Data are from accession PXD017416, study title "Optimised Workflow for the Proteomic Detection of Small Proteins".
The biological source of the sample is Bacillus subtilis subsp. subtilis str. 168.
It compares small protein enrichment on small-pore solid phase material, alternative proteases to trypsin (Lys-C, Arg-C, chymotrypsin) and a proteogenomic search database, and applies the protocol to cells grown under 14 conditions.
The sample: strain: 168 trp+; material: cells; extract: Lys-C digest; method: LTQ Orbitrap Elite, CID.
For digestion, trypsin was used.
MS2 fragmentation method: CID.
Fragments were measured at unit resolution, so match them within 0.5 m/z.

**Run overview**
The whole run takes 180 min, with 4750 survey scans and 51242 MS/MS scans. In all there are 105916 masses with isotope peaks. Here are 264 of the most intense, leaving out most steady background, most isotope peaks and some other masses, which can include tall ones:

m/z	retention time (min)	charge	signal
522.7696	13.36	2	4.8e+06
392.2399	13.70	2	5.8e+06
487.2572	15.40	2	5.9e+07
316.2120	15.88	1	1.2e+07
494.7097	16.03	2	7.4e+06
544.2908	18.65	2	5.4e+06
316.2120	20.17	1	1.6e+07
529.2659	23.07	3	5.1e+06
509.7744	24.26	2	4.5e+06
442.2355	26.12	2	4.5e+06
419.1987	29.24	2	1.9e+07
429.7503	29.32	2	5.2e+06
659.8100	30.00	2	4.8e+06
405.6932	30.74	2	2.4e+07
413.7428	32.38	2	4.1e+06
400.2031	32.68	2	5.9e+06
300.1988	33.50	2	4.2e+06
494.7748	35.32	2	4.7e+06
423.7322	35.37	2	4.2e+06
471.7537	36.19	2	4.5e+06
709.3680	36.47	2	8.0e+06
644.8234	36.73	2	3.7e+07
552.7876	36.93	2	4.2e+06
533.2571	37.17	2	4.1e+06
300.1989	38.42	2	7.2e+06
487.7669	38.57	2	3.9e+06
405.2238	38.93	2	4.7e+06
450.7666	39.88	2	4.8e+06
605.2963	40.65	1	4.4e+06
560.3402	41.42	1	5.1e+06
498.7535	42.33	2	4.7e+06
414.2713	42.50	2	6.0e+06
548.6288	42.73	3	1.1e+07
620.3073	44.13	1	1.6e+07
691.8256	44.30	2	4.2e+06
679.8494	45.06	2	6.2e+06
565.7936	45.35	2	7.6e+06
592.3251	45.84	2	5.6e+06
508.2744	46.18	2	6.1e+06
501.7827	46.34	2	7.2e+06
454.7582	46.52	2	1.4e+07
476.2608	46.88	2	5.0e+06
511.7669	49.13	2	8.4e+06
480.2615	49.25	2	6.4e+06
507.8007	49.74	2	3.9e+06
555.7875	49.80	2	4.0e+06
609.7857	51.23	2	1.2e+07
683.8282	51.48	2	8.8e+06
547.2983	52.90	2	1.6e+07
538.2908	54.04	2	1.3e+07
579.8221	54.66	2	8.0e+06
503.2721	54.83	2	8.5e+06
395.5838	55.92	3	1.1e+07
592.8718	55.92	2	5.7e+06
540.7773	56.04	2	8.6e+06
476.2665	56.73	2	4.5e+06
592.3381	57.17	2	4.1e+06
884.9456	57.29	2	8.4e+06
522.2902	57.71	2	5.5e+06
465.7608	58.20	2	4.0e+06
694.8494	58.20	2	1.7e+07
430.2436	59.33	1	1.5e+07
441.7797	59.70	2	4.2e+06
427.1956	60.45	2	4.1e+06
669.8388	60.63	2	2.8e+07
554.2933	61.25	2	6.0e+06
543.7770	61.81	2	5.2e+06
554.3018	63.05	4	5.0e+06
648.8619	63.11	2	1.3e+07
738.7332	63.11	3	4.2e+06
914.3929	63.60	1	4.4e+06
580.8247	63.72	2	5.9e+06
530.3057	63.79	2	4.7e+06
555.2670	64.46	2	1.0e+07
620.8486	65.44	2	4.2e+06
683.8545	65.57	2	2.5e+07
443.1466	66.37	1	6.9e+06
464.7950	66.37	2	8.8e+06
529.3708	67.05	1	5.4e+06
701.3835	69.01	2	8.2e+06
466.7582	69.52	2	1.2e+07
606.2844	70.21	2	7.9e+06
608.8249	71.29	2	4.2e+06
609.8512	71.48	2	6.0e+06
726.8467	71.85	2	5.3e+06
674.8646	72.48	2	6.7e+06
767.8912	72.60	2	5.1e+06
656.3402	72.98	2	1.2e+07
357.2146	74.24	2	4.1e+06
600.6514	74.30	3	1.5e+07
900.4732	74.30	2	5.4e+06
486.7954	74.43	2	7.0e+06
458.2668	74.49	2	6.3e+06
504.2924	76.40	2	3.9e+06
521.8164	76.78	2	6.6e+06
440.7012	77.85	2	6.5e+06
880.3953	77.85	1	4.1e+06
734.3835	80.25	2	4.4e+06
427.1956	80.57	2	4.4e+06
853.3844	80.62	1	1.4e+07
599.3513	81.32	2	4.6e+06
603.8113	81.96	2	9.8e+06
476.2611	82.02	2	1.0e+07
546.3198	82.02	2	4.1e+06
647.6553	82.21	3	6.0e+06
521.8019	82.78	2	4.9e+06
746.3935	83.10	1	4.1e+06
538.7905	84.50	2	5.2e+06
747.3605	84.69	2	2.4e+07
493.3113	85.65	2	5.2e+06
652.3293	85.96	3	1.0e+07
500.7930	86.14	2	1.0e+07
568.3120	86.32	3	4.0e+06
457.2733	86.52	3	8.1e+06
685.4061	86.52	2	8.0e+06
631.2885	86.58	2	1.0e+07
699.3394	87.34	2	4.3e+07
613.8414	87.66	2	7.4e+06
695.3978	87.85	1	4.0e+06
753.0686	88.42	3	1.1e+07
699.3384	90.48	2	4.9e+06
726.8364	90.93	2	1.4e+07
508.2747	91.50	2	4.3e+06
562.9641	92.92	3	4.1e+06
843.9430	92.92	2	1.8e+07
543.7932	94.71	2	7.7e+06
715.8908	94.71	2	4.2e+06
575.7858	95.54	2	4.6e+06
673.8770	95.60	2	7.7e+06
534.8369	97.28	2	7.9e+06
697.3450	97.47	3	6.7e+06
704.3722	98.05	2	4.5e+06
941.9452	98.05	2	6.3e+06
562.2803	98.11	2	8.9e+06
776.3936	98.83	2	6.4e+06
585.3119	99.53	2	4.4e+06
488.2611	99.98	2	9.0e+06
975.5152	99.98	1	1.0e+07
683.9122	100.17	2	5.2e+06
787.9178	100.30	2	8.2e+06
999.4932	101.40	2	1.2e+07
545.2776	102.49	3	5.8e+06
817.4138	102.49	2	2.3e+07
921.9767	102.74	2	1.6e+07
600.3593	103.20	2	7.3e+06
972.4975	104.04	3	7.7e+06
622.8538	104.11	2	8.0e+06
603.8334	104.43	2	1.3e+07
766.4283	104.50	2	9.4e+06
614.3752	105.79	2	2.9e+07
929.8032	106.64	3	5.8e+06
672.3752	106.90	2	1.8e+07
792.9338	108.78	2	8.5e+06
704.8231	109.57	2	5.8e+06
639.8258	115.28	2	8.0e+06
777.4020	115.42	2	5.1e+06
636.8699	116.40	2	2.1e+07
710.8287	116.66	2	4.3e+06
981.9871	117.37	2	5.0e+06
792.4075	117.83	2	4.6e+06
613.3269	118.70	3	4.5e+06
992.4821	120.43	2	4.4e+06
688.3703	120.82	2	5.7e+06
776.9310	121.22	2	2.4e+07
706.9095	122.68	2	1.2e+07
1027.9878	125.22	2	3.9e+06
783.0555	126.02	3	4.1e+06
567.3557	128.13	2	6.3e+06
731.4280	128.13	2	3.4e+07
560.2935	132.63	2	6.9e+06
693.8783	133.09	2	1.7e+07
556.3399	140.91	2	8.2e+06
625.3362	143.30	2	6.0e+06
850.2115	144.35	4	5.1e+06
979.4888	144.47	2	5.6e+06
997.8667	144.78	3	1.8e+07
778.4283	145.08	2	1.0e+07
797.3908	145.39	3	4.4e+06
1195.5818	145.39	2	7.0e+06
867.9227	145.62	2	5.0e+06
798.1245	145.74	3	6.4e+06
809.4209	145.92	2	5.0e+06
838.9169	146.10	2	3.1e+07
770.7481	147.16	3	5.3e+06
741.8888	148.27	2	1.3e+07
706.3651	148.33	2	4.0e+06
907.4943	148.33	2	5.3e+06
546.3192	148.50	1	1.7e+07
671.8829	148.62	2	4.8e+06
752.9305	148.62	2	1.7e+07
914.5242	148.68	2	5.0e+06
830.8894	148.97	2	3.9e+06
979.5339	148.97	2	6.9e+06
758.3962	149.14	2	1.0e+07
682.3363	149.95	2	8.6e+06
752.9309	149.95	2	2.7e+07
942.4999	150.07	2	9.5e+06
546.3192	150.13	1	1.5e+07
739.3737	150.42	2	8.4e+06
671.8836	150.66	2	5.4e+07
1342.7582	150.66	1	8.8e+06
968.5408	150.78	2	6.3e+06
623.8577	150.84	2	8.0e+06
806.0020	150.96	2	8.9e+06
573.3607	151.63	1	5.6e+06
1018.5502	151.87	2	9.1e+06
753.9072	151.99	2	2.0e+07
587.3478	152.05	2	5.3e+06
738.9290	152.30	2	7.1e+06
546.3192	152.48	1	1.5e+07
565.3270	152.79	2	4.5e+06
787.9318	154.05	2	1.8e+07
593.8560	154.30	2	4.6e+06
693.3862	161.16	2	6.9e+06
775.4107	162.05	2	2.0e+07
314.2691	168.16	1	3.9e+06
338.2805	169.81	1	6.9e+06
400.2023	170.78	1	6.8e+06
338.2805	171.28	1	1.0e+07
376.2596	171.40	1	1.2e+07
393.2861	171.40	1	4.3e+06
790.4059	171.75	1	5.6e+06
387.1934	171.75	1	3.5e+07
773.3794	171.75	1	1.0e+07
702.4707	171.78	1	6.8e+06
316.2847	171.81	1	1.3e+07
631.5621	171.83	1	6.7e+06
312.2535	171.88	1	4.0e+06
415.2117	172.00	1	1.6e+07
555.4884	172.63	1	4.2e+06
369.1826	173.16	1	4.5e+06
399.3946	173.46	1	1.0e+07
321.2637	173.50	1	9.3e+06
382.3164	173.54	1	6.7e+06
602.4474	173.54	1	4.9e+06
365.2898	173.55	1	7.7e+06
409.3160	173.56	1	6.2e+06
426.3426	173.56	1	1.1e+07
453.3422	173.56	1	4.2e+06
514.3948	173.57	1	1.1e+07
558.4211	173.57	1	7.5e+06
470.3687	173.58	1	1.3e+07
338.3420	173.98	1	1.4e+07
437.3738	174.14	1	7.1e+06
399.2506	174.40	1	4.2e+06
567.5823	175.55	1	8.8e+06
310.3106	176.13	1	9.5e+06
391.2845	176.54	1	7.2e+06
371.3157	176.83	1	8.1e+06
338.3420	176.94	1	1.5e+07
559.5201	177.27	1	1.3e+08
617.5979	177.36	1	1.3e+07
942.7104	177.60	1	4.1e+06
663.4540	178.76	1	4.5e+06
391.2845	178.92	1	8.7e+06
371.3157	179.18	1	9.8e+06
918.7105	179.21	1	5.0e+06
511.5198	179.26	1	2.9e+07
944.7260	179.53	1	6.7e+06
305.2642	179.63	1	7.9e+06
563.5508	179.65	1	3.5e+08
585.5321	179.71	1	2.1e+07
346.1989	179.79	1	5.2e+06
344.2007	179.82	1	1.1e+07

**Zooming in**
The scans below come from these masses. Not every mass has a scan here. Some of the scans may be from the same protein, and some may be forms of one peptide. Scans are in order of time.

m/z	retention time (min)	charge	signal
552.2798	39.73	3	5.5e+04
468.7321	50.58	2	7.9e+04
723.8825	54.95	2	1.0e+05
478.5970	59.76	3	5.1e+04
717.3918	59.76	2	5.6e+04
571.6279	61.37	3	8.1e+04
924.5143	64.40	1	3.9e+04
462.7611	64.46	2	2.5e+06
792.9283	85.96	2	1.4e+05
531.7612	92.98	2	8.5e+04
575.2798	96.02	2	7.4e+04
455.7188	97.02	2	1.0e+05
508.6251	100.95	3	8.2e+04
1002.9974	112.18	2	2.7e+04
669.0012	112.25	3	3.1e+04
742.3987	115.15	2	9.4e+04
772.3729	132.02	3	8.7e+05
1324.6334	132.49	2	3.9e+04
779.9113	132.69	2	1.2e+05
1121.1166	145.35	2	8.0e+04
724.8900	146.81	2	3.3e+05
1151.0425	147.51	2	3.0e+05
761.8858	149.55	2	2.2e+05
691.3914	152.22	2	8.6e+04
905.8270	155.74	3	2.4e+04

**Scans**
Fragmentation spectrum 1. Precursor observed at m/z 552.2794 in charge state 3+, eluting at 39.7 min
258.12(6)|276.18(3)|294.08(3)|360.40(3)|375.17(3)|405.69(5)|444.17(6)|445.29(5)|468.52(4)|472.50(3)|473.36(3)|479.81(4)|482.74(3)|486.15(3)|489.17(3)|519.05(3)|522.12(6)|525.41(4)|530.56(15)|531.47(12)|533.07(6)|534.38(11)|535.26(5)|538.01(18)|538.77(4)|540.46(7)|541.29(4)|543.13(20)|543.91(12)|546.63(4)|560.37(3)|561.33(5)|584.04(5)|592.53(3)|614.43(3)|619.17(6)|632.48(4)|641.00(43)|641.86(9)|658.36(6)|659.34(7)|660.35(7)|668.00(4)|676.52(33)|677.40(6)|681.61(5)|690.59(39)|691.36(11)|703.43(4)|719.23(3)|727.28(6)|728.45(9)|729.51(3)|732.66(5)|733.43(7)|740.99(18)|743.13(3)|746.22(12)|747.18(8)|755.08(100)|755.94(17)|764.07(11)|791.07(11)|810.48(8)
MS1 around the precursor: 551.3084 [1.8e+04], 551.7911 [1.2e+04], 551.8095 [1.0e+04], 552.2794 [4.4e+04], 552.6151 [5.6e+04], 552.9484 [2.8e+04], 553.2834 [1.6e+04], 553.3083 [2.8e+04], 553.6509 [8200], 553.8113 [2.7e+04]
Explained peaks: 276.18 -> y2 +EK, 375.17 -> y3 +V, 489.17 -> y4 +N, 641.00 -> b11^2+, 690.59 -> b12^2+ +V, 755.08 -> b13^2+ +E
Candidate: (+43.01)-GGRRYSPFTTNVEK
Estimated confidence: 0.60
Competing matches: none

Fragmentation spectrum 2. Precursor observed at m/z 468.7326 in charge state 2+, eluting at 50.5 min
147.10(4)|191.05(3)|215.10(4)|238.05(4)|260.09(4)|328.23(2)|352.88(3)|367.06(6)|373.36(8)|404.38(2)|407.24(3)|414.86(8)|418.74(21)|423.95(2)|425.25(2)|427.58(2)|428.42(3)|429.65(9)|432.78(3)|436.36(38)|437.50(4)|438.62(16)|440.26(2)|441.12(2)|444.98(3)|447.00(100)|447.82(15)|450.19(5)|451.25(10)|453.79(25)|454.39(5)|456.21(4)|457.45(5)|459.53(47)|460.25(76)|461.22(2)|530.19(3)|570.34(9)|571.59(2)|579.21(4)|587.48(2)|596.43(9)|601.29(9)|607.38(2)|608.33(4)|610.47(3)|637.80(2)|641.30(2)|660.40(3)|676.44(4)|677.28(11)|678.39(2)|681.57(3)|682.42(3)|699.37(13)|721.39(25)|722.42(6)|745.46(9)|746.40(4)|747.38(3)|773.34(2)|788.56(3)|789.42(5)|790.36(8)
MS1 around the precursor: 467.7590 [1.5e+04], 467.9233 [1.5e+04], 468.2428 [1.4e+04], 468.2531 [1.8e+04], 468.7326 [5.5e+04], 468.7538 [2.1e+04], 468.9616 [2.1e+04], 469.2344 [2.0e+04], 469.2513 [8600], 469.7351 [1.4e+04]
Explained peaks: 147.10 -> y1 +K, 407.24 -> y3 +FL, 570.34 -> y4 +Y, 699.37 -> y5 +E, 418.74 -> y6^2+ +H, 238.05 -> b2 +(+43.01)-GH, 367.06 -> b3 +E, 530.19 -> b4 +Y, 677.28 -> b5 +F, 790.36 -> b6 +L, 459.53 -> precursor-H2O^2+, 678.39 -> b5 iso1
Candidate: (+43.01)-GHEYFLK
Estimated confidence: 0.85
Competing matches: none

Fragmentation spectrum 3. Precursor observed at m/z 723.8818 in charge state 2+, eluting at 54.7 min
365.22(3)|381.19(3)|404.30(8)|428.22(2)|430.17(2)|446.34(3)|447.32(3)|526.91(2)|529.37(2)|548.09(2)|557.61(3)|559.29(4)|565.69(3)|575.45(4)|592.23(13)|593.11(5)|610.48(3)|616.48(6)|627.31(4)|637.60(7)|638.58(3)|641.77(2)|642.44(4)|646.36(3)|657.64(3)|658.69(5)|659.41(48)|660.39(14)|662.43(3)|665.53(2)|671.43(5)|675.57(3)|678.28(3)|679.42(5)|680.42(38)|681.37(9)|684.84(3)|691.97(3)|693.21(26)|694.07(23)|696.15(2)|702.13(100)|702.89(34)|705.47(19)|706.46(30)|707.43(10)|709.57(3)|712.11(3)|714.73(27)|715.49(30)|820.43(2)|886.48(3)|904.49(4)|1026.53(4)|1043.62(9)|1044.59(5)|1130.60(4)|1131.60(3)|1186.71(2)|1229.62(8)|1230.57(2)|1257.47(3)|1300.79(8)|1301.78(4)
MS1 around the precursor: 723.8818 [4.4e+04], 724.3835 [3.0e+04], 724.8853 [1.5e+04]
Explained peaks: 404.30 -> y4, 707.43 -> y7 +TSD, 820.43 -> y8 +I, 627.31 -> b5, 1043.62 -> b9, 1130.60 -> b10 +S, 1229.62 -> b11 +V, 1300.79 -> b12 +A, 610.48 -> b5-NH3, 1026.53 -> b9-NH3, 714.73 -> precursor-H2O^2+, 1044.59 -> b9 iso1, 1131.60 -> b10 iso1, 1230.57 -> b11 iso1, 1301.78 -> b12 iso1
Candidate: (+43.01)-QRLGEITSDSVAK
Estimated confidence: 0.75
Competing matches: none

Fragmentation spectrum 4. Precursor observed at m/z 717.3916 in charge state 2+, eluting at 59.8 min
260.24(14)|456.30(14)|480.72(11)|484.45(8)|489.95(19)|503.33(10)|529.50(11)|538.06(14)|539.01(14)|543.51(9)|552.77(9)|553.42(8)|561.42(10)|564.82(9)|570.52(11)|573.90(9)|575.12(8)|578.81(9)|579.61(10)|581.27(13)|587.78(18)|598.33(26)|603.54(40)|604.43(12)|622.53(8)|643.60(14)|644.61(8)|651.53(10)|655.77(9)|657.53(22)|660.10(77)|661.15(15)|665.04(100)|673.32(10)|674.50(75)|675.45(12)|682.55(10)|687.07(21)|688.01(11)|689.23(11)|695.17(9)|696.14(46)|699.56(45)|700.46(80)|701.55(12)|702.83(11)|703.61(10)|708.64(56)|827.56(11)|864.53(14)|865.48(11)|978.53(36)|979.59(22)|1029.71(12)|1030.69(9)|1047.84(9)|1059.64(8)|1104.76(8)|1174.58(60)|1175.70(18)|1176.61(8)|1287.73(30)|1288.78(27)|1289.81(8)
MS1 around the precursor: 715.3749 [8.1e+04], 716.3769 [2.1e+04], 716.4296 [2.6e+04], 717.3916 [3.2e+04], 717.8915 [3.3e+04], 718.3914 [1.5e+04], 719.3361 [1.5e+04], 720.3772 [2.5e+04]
Explained peaks: 260.24 -> y2 +LK, 456.30 -> y4 +PV, 570.52 -> y5 +N, 827.56 -> y7 +TR, 1104.76 -> y10 +GGY, 603.54 -> y11^2+ +T, 660.10 -> y12^2+ +L, 864.53 -> b8, 978.53 -> b9 +N, 489.95 -> b9^2+, 1174.58 -> b11 +PV, 1287.73 -> b12 +L, 553.42 -> y5-NH3, 708.64 -> precursor-H2O^2+, 979.59 -> b9 iso1, 1175.70 -> b11 iso1, 1288.78 -> b12 iso1
Candidate: DLTGGYTRNPVLK
Estimated confidence: 0.99
Competing matches: none

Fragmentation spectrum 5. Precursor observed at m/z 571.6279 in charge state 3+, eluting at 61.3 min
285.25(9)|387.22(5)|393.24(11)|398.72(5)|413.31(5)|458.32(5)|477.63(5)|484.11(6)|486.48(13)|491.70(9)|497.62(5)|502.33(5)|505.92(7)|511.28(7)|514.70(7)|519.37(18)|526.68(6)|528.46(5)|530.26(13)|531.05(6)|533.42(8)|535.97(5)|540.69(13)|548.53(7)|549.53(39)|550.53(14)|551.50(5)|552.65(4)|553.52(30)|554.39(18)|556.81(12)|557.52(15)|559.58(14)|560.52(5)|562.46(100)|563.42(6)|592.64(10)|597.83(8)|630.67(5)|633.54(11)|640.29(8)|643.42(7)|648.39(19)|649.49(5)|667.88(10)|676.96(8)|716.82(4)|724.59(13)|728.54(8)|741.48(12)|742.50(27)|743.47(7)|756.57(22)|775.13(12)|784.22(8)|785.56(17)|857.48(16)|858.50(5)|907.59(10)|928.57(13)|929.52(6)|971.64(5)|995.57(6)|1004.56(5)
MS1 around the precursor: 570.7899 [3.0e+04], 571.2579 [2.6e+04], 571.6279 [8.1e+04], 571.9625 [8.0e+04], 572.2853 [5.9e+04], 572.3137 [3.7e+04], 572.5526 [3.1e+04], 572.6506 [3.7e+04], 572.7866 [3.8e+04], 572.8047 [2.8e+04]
Explained peaks: 519.37 -> y5, 648.39 -> y6 +E, 393.24 -> y7^2+ +H, 971.64 -> y8 +W, 486.48 -> y8^2+, 535.97 -> y9^2+ +V, 592.64 -> y10^2+ +I, 530.26 -> b4, 643.42 -> b5 +I, 742.50 -> b6 +V, 928.57 -> b7 +W, 533.42 -> b8^2+ +H, 597.83 -> b9^2+ +E, 633.54 -> b10^2+ +A, 676.96 -> b11^2+ +S, 784.22 -> b13^2+ +IT, 667.88 -> b11-H2O^2+, 775.13 -> b13-H2O^2+, 387.22 -> a3, 649.49 -> y6 iso1, 743.47 -> b6 iso1, 929.52 -> b7 iso1
Candidate: (+43.01)-TNRDIVWHEASITK
Estimated confidence: 0.75
Competing matches: none

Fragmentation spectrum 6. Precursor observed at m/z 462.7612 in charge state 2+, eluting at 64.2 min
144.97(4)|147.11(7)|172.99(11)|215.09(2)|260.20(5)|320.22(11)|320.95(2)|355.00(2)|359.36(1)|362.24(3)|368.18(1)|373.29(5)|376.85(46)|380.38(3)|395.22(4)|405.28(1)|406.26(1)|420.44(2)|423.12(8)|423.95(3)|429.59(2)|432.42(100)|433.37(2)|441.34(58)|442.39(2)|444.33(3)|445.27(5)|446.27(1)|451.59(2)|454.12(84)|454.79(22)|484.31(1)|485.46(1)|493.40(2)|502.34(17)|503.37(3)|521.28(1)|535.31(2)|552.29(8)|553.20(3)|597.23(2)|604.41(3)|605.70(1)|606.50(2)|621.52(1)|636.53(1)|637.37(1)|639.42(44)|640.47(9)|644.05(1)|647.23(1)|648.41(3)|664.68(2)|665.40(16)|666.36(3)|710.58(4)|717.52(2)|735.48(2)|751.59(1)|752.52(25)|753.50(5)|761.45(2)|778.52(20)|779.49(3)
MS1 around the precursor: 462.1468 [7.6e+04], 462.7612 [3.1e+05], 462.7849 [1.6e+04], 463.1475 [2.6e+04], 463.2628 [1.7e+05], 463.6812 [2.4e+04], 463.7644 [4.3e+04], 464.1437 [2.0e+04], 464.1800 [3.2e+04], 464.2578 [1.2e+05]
Explained peaks: 147.11 -> y1 +K, 260.20 -> y2 +I, 373.29 -> y3 +L, 502.34 -> y4 +E, 639.42 -> y5 +H, 320.22 -> y5^2+, 752.52 -> y6 +I, 376.85 -> y6^2+, 172.99 -> b1 +(+43.01)-E, 423.12 -> b3 +IH, 552.29 -> b4 +E, 665.40 -> b5 +L, 778.52 -> b6 +I, 395.22 -> a3, 454.12 -> precursor-H2O^2+, 503.37 -> y4 iso1, 553.20 -> b4 iso1, 640.47 -> y5 iso1, 666.36 -> b5 iso1, 753.50 -> y6 iso1, 779.49 -> b6 iso1
Candidate: (+43.01)-EIHELIK
Estimated confidence: 0.90
Competing matches: none

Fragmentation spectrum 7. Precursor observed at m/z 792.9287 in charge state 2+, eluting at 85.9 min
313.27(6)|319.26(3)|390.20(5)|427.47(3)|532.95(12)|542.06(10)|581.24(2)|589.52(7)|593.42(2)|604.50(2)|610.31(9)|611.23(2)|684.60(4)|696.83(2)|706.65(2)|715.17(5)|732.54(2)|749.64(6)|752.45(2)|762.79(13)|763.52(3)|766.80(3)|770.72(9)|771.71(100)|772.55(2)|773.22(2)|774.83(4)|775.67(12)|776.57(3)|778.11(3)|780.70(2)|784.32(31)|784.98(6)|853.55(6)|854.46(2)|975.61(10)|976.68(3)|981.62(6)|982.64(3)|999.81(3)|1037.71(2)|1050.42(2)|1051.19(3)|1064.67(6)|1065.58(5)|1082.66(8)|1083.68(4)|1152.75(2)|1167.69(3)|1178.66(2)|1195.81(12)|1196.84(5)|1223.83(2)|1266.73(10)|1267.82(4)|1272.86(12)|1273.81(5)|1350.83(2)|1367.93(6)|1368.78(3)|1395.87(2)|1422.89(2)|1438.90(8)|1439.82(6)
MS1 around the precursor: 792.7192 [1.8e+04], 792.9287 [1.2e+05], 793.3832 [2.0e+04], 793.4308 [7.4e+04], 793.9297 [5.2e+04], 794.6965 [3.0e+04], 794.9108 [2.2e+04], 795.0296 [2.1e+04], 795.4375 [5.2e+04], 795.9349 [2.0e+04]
Explained peaks: 319.26 -> y3 +TAK, 390.20 -> y4 +A, 604.50 -> y6 +TI, 732.54 -> y7 +Q, 975.61 -> y9 +GW, 1272.86 -> y12 +PAE, 715.17 -> y13^2+ +R, 313.27 -> b2 +(+43.01)-LR, 610.31 -> b5 +PAE, 853.55 -> b7 +GW, 981.62 -> b8 +Q, 1082.66 -> b9 +T, 542.06 -> b9^2+, 1195.81 -> b10 +I, 1266.73 -> b11 +A, 1367.93 -> b12 +T, 1438.90 -> b13 +A, 593.42 -> b5-NH3, 1064.67 -> b9-H2O, 532.95 -> b9-H2O^2+, 1178.66 -> b10-NH3, 1350.83 -> b12-NH3, 1167.69 -> a10, 784.32 -> precursor-H2O^2+, 611.23 -> b5 iso1, 854.46 -> b7 iso1, 976.68 -> y9 iso1, 982.64 -> b8 iso1, 1083.68 -> b9 iso1, 1196.84 -> b10 iso1, 1267.82 -> b11 iso1, 1273.81 -> y12 iso1, 1368.78 -> b12 iso1, 1439.82 -> b13 iso1
Candidate: (+43.01)-LRPAEGWQTIATAK
Estimated confidence: 0.80
Competing matches: none

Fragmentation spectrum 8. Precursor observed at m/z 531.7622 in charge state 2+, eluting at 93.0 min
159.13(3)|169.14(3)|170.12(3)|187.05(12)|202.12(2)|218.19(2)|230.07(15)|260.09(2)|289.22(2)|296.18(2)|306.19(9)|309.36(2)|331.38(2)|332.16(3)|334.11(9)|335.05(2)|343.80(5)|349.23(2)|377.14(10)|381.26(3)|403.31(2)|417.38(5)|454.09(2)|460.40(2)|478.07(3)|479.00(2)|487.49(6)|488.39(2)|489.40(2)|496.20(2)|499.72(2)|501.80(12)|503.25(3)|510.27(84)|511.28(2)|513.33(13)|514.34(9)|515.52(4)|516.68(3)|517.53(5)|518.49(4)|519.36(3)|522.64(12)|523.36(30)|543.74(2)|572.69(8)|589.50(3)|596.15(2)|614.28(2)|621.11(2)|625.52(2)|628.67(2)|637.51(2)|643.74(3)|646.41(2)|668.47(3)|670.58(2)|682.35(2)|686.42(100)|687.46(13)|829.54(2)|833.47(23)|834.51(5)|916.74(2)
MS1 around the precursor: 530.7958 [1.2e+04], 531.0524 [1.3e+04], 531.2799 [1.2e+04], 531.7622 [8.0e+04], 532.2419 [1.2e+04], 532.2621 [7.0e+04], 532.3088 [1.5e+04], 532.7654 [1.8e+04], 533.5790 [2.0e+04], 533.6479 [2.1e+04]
Explained peaks: 381.26 -> y3 +FSK, 589.50 -> y5 +AH, 686.42 -> y6 +P, 343.80 -> y6^2+, 833.47 -> y7 +F, 417.38 -> y7^2+, 230.07 -> b1 +(+43.01)-W, 377.14 -> b2 +F, 829.54 -> b6, 668.47 -> y6-H2O, 349.23 -> a2, 522.64 -> precursor-H2O^2+, 159.13 -> imm W, 687.46 -> y6 iso1, 834.51 -> y7 iso1
Candidate: (+43.01)-WFPAHFSK
Estimated confidence: 0.85
Competing matches: none

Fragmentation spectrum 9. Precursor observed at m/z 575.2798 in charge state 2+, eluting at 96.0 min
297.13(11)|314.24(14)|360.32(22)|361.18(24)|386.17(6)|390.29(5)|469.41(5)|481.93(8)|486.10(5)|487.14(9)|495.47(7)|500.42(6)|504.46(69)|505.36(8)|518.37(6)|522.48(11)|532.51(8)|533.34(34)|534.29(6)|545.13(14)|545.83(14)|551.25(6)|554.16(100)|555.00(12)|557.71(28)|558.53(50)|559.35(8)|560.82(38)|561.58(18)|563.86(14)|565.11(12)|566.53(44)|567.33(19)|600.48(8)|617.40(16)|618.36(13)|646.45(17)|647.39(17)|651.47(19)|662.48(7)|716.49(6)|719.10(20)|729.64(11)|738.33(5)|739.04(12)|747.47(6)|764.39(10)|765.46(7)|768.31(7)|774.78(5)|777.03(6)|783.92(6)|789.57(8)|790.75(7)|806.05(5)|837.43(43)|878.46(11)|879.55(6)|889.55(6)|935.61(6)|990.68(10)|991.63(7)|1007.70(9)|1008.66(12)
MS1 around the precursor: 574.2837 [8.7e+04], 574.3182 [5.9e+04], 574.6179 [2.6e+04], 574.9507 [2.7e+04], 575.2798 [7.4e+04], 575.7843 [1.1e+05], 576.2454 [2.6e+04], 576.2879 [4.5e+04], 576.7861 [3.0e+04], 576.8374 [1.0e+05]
Explained peaks: 390.29 -> y3 +ENK, 504.46 -> y4 +N, 617.40 -> y5 +I, 764.39 -> y6 +F, 878.46 -> y7 +N, 1007.70 -> y8 +E, 386.17 -> b3 +(+43.01)-VEN, 533.34 -> b4 +F, 646.45 -> b5 +I, 889.55 -> b7 +NE, 600.48 -> y5-NH3, 747.47 -> y6-NH3, 566.53 -> precursor-H2O^2+, 505.36 -> y4 iso1, 534.29 -> b4 iso1, 879.55 -> y7 iso1
Candidate: (+43.01)-VENFINENK
Estimated confidence: 0.90
Competing matches: none

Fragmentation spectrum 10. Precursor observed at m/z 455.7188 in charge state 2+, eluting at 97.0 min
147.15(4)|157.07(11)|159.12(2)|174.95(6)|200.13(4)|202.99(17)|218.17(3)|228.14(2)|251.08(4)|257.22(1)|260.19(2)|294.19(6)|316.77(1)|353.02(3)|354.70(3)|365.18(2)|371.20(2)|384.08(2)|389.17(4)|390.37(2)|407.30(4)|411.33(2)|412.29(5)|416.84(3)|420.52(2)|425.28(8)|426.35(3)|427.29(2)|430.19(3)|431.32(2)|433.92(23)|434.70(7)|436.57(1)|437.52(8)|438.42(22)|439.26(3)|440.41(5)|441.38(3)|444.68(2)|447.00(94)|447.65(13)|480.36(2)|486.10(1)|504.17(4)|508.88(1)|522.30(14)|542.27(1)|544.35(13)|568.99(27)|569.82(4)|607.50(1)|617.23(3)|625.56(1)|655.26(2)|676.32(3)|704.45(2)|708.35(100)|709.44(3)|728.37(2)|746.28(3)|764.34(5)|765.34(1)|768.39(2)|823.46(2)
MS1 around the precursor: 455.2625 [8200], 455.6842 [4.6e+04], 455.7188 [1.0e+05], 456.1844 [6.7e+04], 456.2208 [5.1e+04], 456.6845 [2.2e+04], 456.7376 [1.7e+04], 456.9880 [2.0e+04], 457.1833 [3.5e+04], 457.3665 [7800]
Explained peaks: 147.15 -> y1 +K, 294.19 -> y2 +F, 407.30 -> y3 +I, 522.30 -> y4 +D, 708.35 -> y5 +W, 354.70 -> y5^2+, 823.46 -> y6 +D, 412.29 -> y6^2+, 202.99 -> b2 +SD, 389.17 -> b3 +W, 504.17 -> b4 +D, 617.23 -> b5 +I, 764.34 -> b6 +F, 746.28 -> b6-H2O, 447.00 -> precursor-H2O^2+, 447.65 -> precursor-NH3^2+, 709.44 -> y5 iso1, 765.34 -> b6 iso1
Candidate: SDWDIFK
Estimated confidence: 0.99
Competing matches: none

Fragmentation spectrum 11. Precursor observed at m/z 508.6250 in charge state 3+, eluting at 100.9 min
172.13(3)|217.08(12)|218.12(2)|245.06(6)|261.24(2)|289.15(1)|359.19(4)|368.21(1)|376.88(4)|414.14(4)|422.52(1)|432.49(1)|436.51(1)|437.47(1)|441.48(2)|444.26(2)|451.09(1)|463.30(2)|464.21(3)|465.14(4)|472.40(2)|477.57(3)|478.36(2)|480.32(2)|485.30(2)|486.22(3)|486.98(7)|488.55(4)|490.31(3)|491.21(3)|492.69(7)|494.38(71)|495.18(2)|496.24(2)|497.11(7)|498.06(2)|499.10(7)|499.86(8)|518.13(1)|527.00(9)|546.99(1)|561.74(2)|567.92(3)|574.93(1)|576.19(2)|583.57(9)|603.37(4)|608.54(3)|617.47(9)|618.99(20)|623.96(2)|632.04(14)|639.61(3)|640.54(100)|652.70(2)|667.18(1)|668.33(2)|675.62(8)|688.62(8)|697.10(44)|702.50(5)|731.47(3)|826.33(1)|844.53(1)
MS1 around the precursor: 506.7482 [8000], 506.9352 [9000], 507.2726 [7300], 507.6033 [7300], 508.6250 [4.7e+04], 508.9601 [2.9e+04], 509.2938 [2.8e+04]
Explained peaks: 376.88 -> y6^2+, 441.48 -> y7^2+ +E, 527.00 -> y8^2+ +K(+43.01), 583.57 -> y9^2+ +I, 640.54 -> y10^2+ +N, 697.10 -> y11^2+ +L, 245.06 -> b2 +ML, 359.19 -> b3 +N, 485.30 -> y4-NH3, 217.08 -> a2
Candidate: MLNIK(+43.01)EIHELIK
Estimated confidence: 0.85
Competing matches: none

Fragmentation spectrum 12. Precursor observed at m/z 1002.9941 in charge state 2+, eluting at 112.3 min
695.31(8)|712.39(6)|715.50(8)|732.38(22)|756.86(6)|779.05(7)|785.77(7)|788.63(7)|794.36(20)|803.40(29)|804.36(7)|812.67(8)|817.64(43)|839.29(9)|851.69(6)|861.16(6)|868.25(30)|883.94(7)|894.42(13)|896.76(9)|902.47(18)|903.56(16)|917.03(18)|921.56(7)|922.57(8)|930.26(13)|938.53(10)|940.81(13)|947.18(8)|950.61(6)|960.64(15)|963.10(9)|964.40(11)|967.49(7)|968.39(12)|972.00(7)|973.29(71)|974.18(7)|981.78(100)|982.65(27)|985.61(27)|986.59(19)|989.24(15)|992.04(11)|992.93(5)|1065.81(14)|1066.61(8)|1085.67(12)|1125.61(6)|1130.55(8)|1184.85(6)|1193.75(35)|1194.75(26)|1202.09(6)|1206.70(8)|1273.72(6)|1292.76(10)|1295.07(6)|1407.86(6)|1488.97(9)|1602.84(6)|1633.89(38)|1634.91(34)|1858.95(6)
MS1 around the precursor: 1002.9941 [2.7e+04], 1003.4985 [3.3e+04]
Explained peaks: 732.38 -> y6, 803.40 -> y7 +A, 902.47 -> y8 +V, 1065.81 -> y9 +Y, 1193.75 -> y11 +GA, 1292.76 -> y12 +V, 1407.86 -> y13 +D, 1633.89 -> y15 +PE, 817.64 -> y15^2+, 868.25 -> y16^2+ +T, 967.49 -> y19^2+ +GAA, 812.67 -> b9, 1273.72 -> b14, 1488.97 -> b16 +SQ, 715.50 -> y6-NH3, 695.31 -> b8-H2O, 794.36 -> b9-H2O, 922.57 -> b11-H2O, 1085.67 -> b12-H2O, 804.36 -> y7 iso1, 1066.61 -> y9 iso1, 1194.75 -> y11 iso1, 1634.91 -> y15 iso1
Candidate: AGAATPEDVGAYVASQLQEK
Estimated confidence: 0.99
Competing matches: none

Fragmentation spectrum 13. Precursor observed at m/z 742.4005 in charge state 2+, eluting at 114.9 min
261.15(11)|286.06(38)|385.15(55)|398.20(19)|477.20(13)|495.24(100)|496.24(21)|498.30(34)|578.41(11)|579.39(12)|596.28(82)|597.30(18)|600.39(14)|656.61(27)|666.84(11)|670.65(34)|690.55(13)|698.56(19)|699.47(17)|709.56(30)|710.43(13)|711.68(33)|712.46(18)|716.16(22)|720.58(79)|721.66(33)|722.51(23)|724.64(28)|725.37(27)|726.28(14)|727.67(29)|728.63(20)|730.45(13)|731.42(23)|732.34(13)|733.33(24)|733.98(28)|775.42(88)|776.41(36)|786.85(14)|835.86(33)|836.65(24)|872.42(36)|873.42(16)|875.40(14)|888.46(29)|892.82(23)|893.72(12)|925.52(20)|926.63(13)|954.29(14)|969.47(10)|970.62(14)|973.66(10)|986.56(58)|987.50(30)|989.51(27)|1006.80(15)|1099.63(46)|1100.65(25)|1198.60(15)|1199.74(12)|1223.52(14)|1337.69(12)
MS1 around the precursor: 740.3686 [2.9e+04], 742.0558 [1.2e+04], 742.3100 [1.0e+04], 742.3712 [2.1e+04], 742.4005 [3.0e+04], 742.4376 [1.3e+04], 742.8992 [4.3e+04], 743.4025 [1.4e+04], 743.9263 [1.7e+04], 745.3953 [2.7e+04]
Explained peaks: 261.15 -> y2 +NK, 398.20 -> y3 +H, 495.24 -> y4 +P, 596.28 -> y5 +T, 872.42 -> y7 +YL, 986.56 -> y8 +N, 1099.63 -> y9 +L, 1198.60 -> y10 +V, 656.61 -> y11^2+ +I, 286.06 -> b2 +(+43.01)-EI, 385.15 -> b3 +V, 498.30 -> b4 +L, 775.42 -> b6 +NY, 888.46 -> b7 +L, 989.51 -> b8 +T, 1223.52 -> b10 +PH, 1337.69 -> b11 +N, 477.20 -> y4-H2O, 969.47 -> y8-NH3, 733.33 -> precursor-H2O^2+, 496.24 -> y4 iso1, 597.30 -> y5 iso1, 776.41 -> b6 iso1, 873.42 -> y7 iso1, 987.50 -> y8 iso1, 1100.65 -> y9 iso1, 1199.74 -> y10 iso1
Candidate: (+43.01)-EIVLNYLTPHNK
Estimated confidence: 0.90
Competing matches: none

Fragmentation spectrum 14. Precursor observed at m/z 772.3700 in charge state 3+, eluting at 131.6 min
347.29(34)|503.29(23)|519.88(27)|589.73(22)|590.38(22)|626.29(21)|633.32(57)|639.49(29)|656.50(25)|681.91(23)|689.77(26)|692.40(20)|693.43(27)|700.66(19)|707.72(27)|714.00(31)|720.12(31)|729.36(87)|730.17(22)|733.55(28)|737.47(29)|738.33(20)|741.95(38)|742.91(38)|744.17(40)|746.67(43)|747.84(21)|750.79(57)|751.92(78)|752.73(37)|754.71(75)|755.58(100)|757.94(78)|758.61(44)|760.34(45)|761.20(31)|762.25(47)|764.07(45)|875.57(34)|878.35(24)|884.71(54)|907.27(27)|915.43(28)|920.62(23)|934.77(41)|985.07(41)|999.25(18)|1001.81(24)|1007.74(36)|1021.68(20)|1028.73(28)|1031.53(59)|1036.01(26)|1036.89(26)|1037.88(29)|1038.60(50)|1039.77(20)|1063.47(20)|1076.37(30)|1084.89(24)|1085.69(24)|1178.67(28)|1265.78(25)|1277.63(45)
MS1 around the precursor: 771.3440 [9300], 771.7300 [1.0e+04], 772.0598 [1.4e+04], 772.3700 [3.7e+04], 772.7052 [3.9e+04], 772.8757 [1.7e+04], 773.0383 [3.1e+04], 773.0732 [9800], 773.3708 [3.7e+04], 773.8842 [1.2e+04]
Explained peaks: 347.29 -> y3 +SLK, 503.29 -> y5 +GV, 746.67 -> y7 +NE, 875.57 -> y8 +E, 1038.60 -> y9 +Y, 519.88 -> y9^2+, 707.72 -> y12^2+ +EFV, 915.43 -> y16^2+, 1037.88 -> y18^2+ +DE, 1031.53 -> b9, 1178.67 -> b10 +F, 589.73 -> b10^2+, 1277.63 -> b11 +V, 639.49 -> b11^2+, 985.07 -> b17^2+, 1028.73 -> b18^2+ or y18-H2O^2+, 747.84 -> y7 iso1, 1039.77 -> y9 iso1
Candidate: (+57.02)-AIDESTIDEFVYENEGVSLK
Estimated confidence: 0.55
Competing matches: none

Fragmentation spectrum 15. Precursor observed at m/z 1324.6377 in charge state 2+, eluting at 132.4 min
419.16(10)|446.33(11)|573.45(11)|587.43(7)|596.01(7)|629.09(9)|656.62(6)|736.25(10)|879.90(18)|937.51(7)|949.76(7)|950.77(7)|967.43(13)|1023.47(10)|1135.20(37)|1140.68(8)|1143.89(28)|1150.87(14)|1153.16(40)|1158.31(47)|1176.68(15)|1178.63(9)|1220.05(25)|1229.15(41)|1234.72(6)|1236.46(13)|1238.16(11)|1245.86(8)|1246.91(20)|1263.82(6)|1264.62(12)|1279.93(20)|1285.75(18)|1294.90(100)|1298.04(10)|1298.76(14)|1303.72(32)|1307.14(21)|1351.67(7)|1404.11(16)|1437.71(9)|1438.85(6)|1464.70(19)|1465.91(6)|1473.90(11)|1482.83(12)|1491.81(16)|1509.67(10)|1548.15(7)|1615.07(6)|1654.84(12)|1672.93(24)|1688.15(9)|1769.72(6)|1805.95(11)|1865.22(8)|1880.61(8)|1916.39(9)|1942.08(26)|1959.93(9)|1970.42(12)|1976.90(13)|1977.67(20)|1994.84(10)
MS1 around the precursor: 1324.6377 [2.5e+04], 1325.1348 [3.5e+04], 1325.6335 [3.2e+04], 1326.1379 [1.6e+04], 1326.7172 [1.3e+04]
Explained peaks: 950.77 -> y10, 1176.68 -> y12 +PE, 1263.82 -> y13 +S, 1437.71 -> y15 +SS, 1976.90 -> y20, 1246.91 -> y25^2+, 573.45 -> b5, 1140.68 -> b10, 1298.76 -> b12 +AS, 1769.72 -> b17, 446.33 -> y5-NH3, 1245.86 -> y13-H2O, 1491.81 -> y16-NH3, 1654.84 -> y17-NH3, 1959.93 -> y20-NH3, 949.76 -> a9, 1438.85 -> y15 iso1
Candidate: (+43.01)-ITSPMVGTFYASSSPEAGPYVTAGSK
Estimated confidence: 0.40
Competing matches: none

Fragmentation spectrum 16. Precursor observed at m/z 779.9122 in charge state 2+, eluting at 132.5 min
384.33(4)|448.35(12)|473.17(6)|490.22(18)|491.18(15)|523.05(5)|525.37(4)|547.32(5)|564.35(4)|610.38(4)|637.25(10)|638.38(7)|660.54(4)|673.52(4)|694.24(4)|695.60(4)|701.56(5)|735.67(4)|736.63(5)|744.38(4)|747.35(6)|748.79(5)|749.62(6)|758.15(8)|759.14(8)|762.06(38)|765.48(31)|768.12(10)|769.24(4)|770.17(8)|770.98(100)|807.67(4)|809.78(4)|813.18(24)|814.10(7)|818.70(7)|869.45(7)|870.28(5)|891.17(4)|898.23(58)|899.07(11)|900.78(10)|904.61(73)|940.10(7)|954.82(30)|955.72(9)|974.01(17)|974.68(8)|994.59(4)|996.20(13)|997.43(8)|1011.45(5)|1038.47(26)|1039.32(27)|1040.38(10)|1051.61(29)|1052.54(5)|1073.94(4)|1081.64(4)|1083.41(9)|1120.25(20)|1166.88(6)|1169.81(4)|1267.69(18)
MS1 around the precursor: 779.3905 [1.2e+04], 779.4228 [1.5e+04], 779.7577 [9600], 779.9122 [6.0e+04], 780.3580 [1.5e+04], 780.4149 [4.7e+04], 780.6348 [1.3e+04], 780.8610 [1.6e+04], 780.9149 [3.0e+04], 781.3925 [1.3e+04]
Explained peaks: 448.35 -> y4, 547.32 -> y5 +V, 660.54 -> y6 +L, 807.67 -> y7 +F, 904.61 -> y8 +P, 1051.61 -> y9 +F, 1267.69 -> y11 +TD, 490.22 -> b4-H2O, 637.25 -> b5-H2O, 994.59 -> b8-H2O, 770.98 -> precursor-H2O^2+, 1052.54 -> y9 iso1
Candidate: QYTDFPFLVTLSK
Estimated confidence: 0.99
Competing matches: none

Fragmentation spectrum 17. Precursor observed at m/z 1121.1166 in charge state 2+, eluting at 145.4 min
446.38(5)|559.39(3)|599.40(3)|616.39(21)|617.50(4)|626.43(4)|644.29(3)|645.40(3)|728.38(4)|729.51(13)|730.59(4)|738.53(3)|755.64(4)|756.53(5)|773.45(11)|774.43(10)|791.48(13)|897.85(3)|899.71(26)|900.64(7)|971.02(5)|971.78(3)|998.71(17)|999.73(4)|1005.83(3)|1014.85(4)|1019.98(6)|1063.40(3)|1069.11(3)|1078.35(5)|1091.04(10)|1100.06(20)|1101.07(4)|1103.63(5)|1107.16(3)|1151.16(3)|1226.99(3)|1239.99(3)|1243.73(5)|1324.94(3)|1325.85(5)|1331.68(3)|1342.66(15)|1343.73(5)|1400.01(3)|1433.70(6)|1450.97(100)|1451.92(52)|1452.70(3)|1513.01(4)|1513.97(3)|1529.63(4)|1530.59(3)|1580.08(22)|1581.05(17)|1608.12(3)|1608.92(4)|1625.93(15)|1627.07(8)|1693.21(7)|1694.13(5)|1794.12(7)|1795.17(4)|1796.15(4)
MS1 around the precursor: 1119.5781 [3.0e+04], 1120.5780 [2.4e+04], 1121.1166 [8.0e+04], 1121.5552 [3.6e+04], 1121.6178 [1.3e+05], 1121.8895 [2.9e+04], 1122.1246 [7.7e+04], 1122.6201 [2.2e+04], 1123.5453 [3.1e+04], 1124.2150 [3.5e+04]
Explained peaks: 446.38 -> y5, 559.39 -> y6 +L, 616.39 -> y7 +G, 729.51 -> y8 +I, 899.71 -> y10 +GL, 998.71 -> y11 +V, 1450.97 -> y15, 1580.08 -> y16 +E, 1693.21 -> y17 +L, 1794.12 -> y18 +T, 897.85 -> y18^2+, 1014.85 -> y20^2+ +SF, 791.48 -> b7, 1243.73 -> b11, 1342.66 -> b12 +V, 1513.01 -> b14 +GL, 1625.93 -> b15 +I, 599.40 -> y7-NH3, 645.40 -> b6-NH3, 773.45 -> b7-H2O, 1325.85 -> b12-NH3, 1608.12 -> b15-H2O, 1608.92 -> b15-NH3, 617.50 -> y7 iso1, 730.59 -> y8 iso1, 900.64 -> y10 iso1, 999.73 -> y11 iso1, 1343.73 -> b12 iso1, 1451.92 -> y15 iso1, 1513.97 -> b14 iso1, 1581.05 -> y16 iso1, 1627.07 -> b15 iso1, 1694.13 -> y17 iso1, 1795.17 -> y18 iso1
Candidate: NVSFTLEPNQIVGLIGLNGAGK
Estimated confidence: 0.99
Competing matches: none

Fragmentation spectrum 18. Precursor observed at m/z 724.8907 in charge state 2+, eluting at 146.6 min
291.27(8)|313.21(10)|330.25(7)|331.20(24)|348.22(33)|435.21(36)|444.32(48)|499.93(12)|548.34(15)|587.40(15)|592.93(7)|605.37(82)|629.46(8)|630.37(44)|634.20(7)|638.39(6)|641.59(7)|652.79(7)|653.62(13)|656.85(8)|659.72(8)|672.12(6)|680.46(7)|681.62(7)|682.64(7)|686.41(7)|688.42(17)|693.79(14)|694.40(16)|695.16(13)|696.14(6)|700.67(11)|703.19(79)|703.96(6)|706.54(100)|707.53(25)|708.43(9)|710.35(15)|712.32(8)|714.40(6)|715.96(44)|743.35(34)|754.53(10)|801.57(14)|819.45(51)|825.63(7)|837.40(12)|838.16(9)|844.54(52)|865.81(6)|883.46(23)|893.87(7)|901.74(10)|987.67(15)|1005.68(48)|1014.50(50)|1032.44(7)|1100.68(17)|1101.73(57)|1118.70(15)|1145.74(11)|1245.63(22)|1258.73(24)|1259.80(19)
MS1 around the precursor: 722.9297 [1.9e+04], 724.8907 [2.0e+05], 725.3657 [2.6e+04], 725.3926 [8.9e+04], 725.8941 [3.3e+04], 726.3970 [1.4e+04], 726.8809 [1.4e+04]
Explained peaks: 291.27 -> y3 +SGK, 348.22 -> y4 +G, 435.21 -> y5 +S, 548.34 -> y6 +L, 605.37 -> y7 +G, 706.54 -> y8 +T, 819.45 -> y9 +L, 1005.68 -> y10 +W, 1118.70 -> y11 +L, 331.20 -> b3 +(+43.01)-SSI, 444.32 -> b4 +L, 630.37 -> b5 +W, 743.35 -> b6 +L, 844.54 -> b7 +T, 1014.50 -> b9 +GL, 1101.73 -> b10 +S, 1245.63 -> b12 +GS, 330.25 -> y4-H2O, 587.40 -> y7-H2O, 688.42 -> y8-H2O, 801.57 -> y9-H2O, 1100.68 -> y11-H2O, 313.21 -> b3-H2O, 883.46 -> b8-H2O, 715.96 -> precursor-H2O^2+, 707.53 -> y8 iso1
Candidate: (+43.01)-SSILWLTGLSGSGK
Estimated confidence: 0.90
Competing matches: none

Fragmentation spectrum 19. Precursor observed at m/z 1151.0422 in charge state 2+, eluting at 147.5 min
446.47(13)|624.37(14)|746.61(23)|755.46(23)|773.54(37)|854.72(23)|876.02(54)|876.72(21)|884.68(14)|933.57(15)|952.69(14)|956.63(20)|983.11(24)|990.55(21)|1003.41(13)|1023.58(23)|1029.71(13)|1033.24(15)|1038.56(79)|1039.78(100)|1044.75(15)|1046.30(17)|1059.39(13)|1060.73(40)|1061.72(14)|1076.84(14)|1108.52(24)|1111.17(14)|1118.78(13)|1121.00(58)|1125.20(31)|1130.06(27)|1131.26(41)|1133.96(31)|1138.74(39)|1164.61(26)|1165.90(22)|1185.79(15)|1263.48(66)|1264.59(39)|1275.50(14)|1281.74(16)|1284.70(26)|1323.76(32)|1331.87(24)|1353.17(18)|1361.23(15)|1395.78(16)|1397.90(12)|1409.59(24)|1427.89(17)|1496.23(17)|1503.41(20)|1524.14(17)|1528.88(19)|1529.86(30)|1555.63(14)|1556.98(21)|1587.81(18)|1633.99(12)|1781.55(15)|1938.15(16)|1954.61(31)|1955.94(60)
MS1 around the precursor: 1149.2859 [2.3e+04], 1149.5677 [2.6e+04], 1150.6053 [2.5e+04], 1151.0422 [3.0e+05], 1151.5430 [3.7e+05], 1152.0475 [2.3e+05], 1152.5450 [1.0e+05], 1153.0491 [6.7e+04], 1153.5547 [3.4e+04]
Explained peaks: 446.47 -> y4, 746.61 -> y7 +NEG, 1038.56 -> y9 +YE, 1284.70 -> y11 +FV, 1528.88 -> y13 +DE, 773.54 -> b7, 1164.61 -> b10 +DEF, 1263.48 -> b11 +V, 1555.63 -> b13 +YE, 1954.61 -> b17, 1395.78 -> y12-H2O, 755.46 -> b7-H2O, 1264.59 -> b11 iso1
Candidate: (+43.01)-AIDESTIDEFVYENEGVSLK
Estimated confidence: 0.40
Competing matches: none

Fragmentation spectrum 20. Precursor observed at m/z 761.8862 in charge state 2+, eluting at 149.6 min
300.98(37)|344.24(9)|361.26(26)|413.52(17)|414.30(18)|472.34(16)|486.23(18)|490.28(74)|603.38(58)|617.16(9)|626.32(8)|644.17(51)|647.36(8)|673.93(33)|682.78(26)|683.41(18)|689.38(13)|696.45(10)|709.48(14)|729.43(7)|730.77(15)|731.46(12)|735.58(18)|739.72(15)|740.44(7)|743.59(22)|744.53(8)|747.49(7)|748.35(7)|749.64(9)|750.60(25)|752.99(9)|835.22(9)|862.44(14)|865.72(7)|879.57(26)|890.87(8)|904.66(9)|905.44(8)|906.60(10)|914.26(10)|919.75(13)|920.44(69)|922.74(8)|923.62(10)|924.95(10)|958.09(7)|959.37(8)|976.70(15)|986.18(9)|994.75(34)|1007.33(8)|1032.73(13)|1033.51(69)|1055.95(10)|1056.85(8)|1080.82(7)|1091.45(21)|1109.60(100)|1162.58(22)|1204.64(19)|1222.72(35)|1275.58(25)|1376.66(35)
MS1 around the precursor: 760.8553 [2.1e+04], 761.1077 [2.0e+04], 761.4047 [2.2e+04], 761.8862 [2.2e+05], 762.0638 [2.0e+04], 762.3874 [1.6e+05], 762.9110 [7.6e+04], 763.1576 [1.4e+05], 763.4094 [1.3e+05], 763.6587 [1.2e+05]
Explained peaks: 361.26 -> y3 +LTK, 490.28 -> y4 +E, 603.38 -> y5 +L, 879.57 -> y7 +LY, 994.75 -> y8 +D, 1109.60 -> y9 +D, 1222.72 -> y10 +L, 647.36 -> y11^2+ +A, 300.98 -> b3 +(+43.01)-DAA, 414.30 -> b4 +L, 644.17 -> b6 +DD, 920.44 -> b8 +LY, 1033.51 -> b9 +L, 1162.58 -> b10 +E, 1275.58 -> b11 +L, 1376.66 -> b12 +T, 344.24 -> y3-NH3, 472.34 -> y4-H2O, 1204.64 -> y10-H2O, 673.93 -> y12-H2O^2+, 626.32 -> b6-H2O, 729.43 -> a7, 752.99 -> precursor-H2O^2+
Candidate: (+43.01)-DAALDDLYLELTK
Estimated confidence: 0.90
Competing matches: none

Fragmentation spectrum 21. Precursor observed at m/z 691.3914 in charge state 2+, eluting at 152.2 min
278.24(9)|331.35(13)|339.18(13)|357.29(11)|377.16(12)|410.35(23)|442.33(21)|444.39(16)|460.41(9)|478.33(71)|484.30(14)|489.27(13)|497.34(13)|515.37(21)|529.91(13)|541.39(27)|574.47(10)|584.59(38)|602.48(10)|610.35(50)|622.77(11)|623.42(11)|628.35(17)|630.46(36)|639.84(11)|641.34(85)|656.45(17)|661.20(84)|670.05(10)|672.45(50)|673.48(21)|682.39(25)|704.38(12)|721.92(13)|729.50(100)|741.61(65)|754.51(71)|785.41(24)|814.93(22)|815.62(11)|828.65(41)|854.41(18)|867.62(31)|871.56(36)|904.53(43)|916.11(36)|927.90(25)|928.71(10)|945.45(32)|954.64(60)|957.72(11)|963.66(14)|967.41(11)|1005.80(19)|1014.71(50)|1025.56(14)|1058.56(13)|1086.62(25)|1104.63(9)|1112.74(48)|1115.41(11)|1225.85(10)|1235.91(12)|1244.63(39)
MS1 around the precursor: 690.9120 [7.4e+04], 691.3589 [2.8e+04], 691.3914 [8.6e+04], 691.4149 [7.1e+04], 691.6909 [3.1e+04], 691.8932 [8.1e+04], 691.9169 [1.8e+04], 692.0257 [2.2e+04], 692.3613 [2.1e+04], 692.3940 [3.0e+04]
Explained peaks: 278.24 -> y2 +MK, 478.33 -> y4 +TV, 641.34 -> y5 +Y, 754.51 -> y6 +L, 867.62 -> y7 +L, 954.64 -> y8 +S, 1025.56 -> y9 +A, 1112.74 -> y10 +S, 1225.85 -> y11 +I, 357.29 -> b3 +(+43.01)-LIS, 515.37 -> b5 +AS, 628.35 -> b6 +L, 741.61 -> b7 +L, 904.53 -> b8 +Y, 1005.80 -> b9 +T, 1104.63 -> b10 +V, 1235.91 -> b11 +M, 623.42 -> y5-H2O, 410.35 -> b4-H2O, 497.34 -> b5-H2O, 1086.62 -> b10-H2O, 682.39 -> precursor-H2O^2+
Candidate: (+43.01)-LISASLLYTVMK
Estimated confidence: 0.90
Competing matches: none

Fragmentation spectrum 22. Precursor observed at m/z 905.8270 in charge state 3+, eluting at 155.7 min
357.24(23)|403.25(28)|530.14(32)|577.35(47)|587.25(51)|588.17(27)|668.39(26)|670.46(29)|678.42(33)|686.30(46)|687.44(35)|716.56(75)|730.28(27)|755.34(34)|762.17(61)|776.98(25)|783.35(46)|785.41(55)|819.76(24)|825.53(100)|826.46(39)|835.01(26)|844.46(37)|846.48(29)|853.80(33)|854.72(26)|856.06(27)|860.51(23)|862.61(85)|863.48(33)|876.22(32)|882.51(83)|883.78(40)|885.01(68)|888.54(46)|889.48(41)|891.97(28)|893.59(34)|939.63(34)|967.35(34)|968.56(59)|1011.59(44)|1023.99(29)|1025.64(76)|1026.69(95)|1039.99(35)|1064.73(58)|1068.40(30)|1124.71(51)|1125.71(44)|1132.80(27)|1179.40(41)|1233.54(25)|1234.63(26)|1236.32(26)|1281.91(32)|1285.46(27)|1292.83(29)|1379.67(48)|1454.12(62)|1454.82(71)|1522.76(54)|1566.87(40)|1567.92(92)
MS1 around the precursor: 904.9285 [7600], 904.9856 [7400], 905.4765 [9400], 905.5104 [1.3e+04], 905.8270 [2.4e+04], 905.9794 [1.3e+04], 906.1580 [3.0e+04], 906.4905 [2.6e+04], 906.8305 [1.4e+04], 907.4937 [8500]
Explained peaks: 716.56 -> y6, 844.46 -> y7 +Q, 1064.73 -> y9 +YG, 1292.83 -> y11 +VE, 967.35 -> y17^2+, 1023.99 -> y18^2+ +L, 670.46 -> b6, 783.35 -> b7 +L, 882.51 -> b8 +V, 1011.59 -> b9 +E, 1522.76 -> b14, 762.17 -> b14^2+, 1179.40 -> b21^2+, 1285.46 -> b23^2+ +LV
Candidate: (+43.01)-GEIVEVLVENGQLVEYGQPLFLVK
Estimated confidence: 0.40
Competing matches: none

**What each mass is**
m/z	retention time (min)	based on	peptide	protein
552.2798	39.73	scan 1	(+43.01)-GGRRYSPFTTNVEK (uncertain)	narG, if the peptide is right
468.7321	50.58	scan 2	(+43.01)-GHEYFLK	narG
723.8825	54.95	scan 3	(+43.01)-QRLGEITSDSVAK (uncertain)	narG, if the peptide is right
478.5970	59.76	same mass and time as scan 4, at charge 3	DLTGGYTRNPVLK	ecsA
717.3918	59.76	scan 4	DLTGGYTRNPVLK	ecsA
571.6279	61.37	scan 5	(+43.01)-TNRDIVWHEASITK (uncertain)	cysC, if the peptide is right
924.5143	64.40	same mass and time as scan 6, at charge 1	(+43.01)-EIHELIK	accB
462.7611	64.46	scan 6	(+43.01)-EIHELIK	accB
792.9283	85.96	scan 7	(+43.01)-LRPAEGWQTIATAK (uncertain)	narG, if the peptide is right
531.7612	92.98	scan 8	(+43.01)-WFPAHFSK	ecsA
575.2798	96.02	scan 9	(+43.01)-VENFINENK	yobK
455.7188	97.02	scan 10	SDWDIFK	narG
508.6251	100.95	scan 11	MLNIK(+43.01)EIHELIK	accB
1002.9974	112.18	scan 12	AGAATPEDVGAYVASQLQEK	narG
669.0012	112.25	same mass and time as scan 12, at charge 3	AGAATPEDVGAYVASQLQEK	narG
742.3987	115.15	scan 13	(+43.01)-EIVLNYLTPHNK	narG
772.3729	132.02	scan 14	(+57.02)-AIDESTIDEFVYENEGVSLK (uncertain)	accB, if the peptide is right
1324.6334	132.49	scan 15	(+43.01)-ITSPMVGTFYASSSPEAGPYVTAGSK (only a guess)	accB, if the peptide is right
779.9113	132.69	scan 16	QYTDFPFLVTLSK	narG
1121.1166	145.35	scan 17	NVSFTLEPNQIVGLIGLNGAGK	ecsA
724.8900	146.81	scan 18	(+43.01)-SSILWLTGLSGSGK	cysC
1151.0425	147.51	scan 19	(+43.01)-AIDESTIDEFVYENEGVSLK (only a guess)	accB, if the peptide is right
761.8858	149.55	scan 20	(+43.01)-DAALDDLYLELTK	ecsA
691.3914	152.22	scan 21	(+43.01)-LISASLLYTVMK	narG
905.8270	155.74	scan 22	(+43.01)-GEIVEVLVENGQLVEYGQPLFLVK (only a guess)	accB, if the peptide is right

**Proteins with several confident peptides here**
- Scans 2, 10, 12, 13, 16 and 21: 6 peptides of Nitrate reductase alpha chain (narG, P42175). These scans cover residues 173-184, 337-349, 666-685, 718-724, 813-819 and 1076-1087 of its 1228 residues. Scans 1, 3 and 7 may belong here too.
- Scans 4, 8, 17 and 20: 4 peptides of ABC-type transporter ATP-binding protein EcsA (ecsA, P55339). These scans cover residues 8-42, 130-137 and 229-241 of its 247 residues.
- Scans 6 and 11: 2 peptides of Biotin carboxyl carrier protein of acetyl-CoA carboxylase (accB, P49786). These scans cover residues 1-12 of its 159 residues. Scans 14, 15, 19 and 22 may belong here too.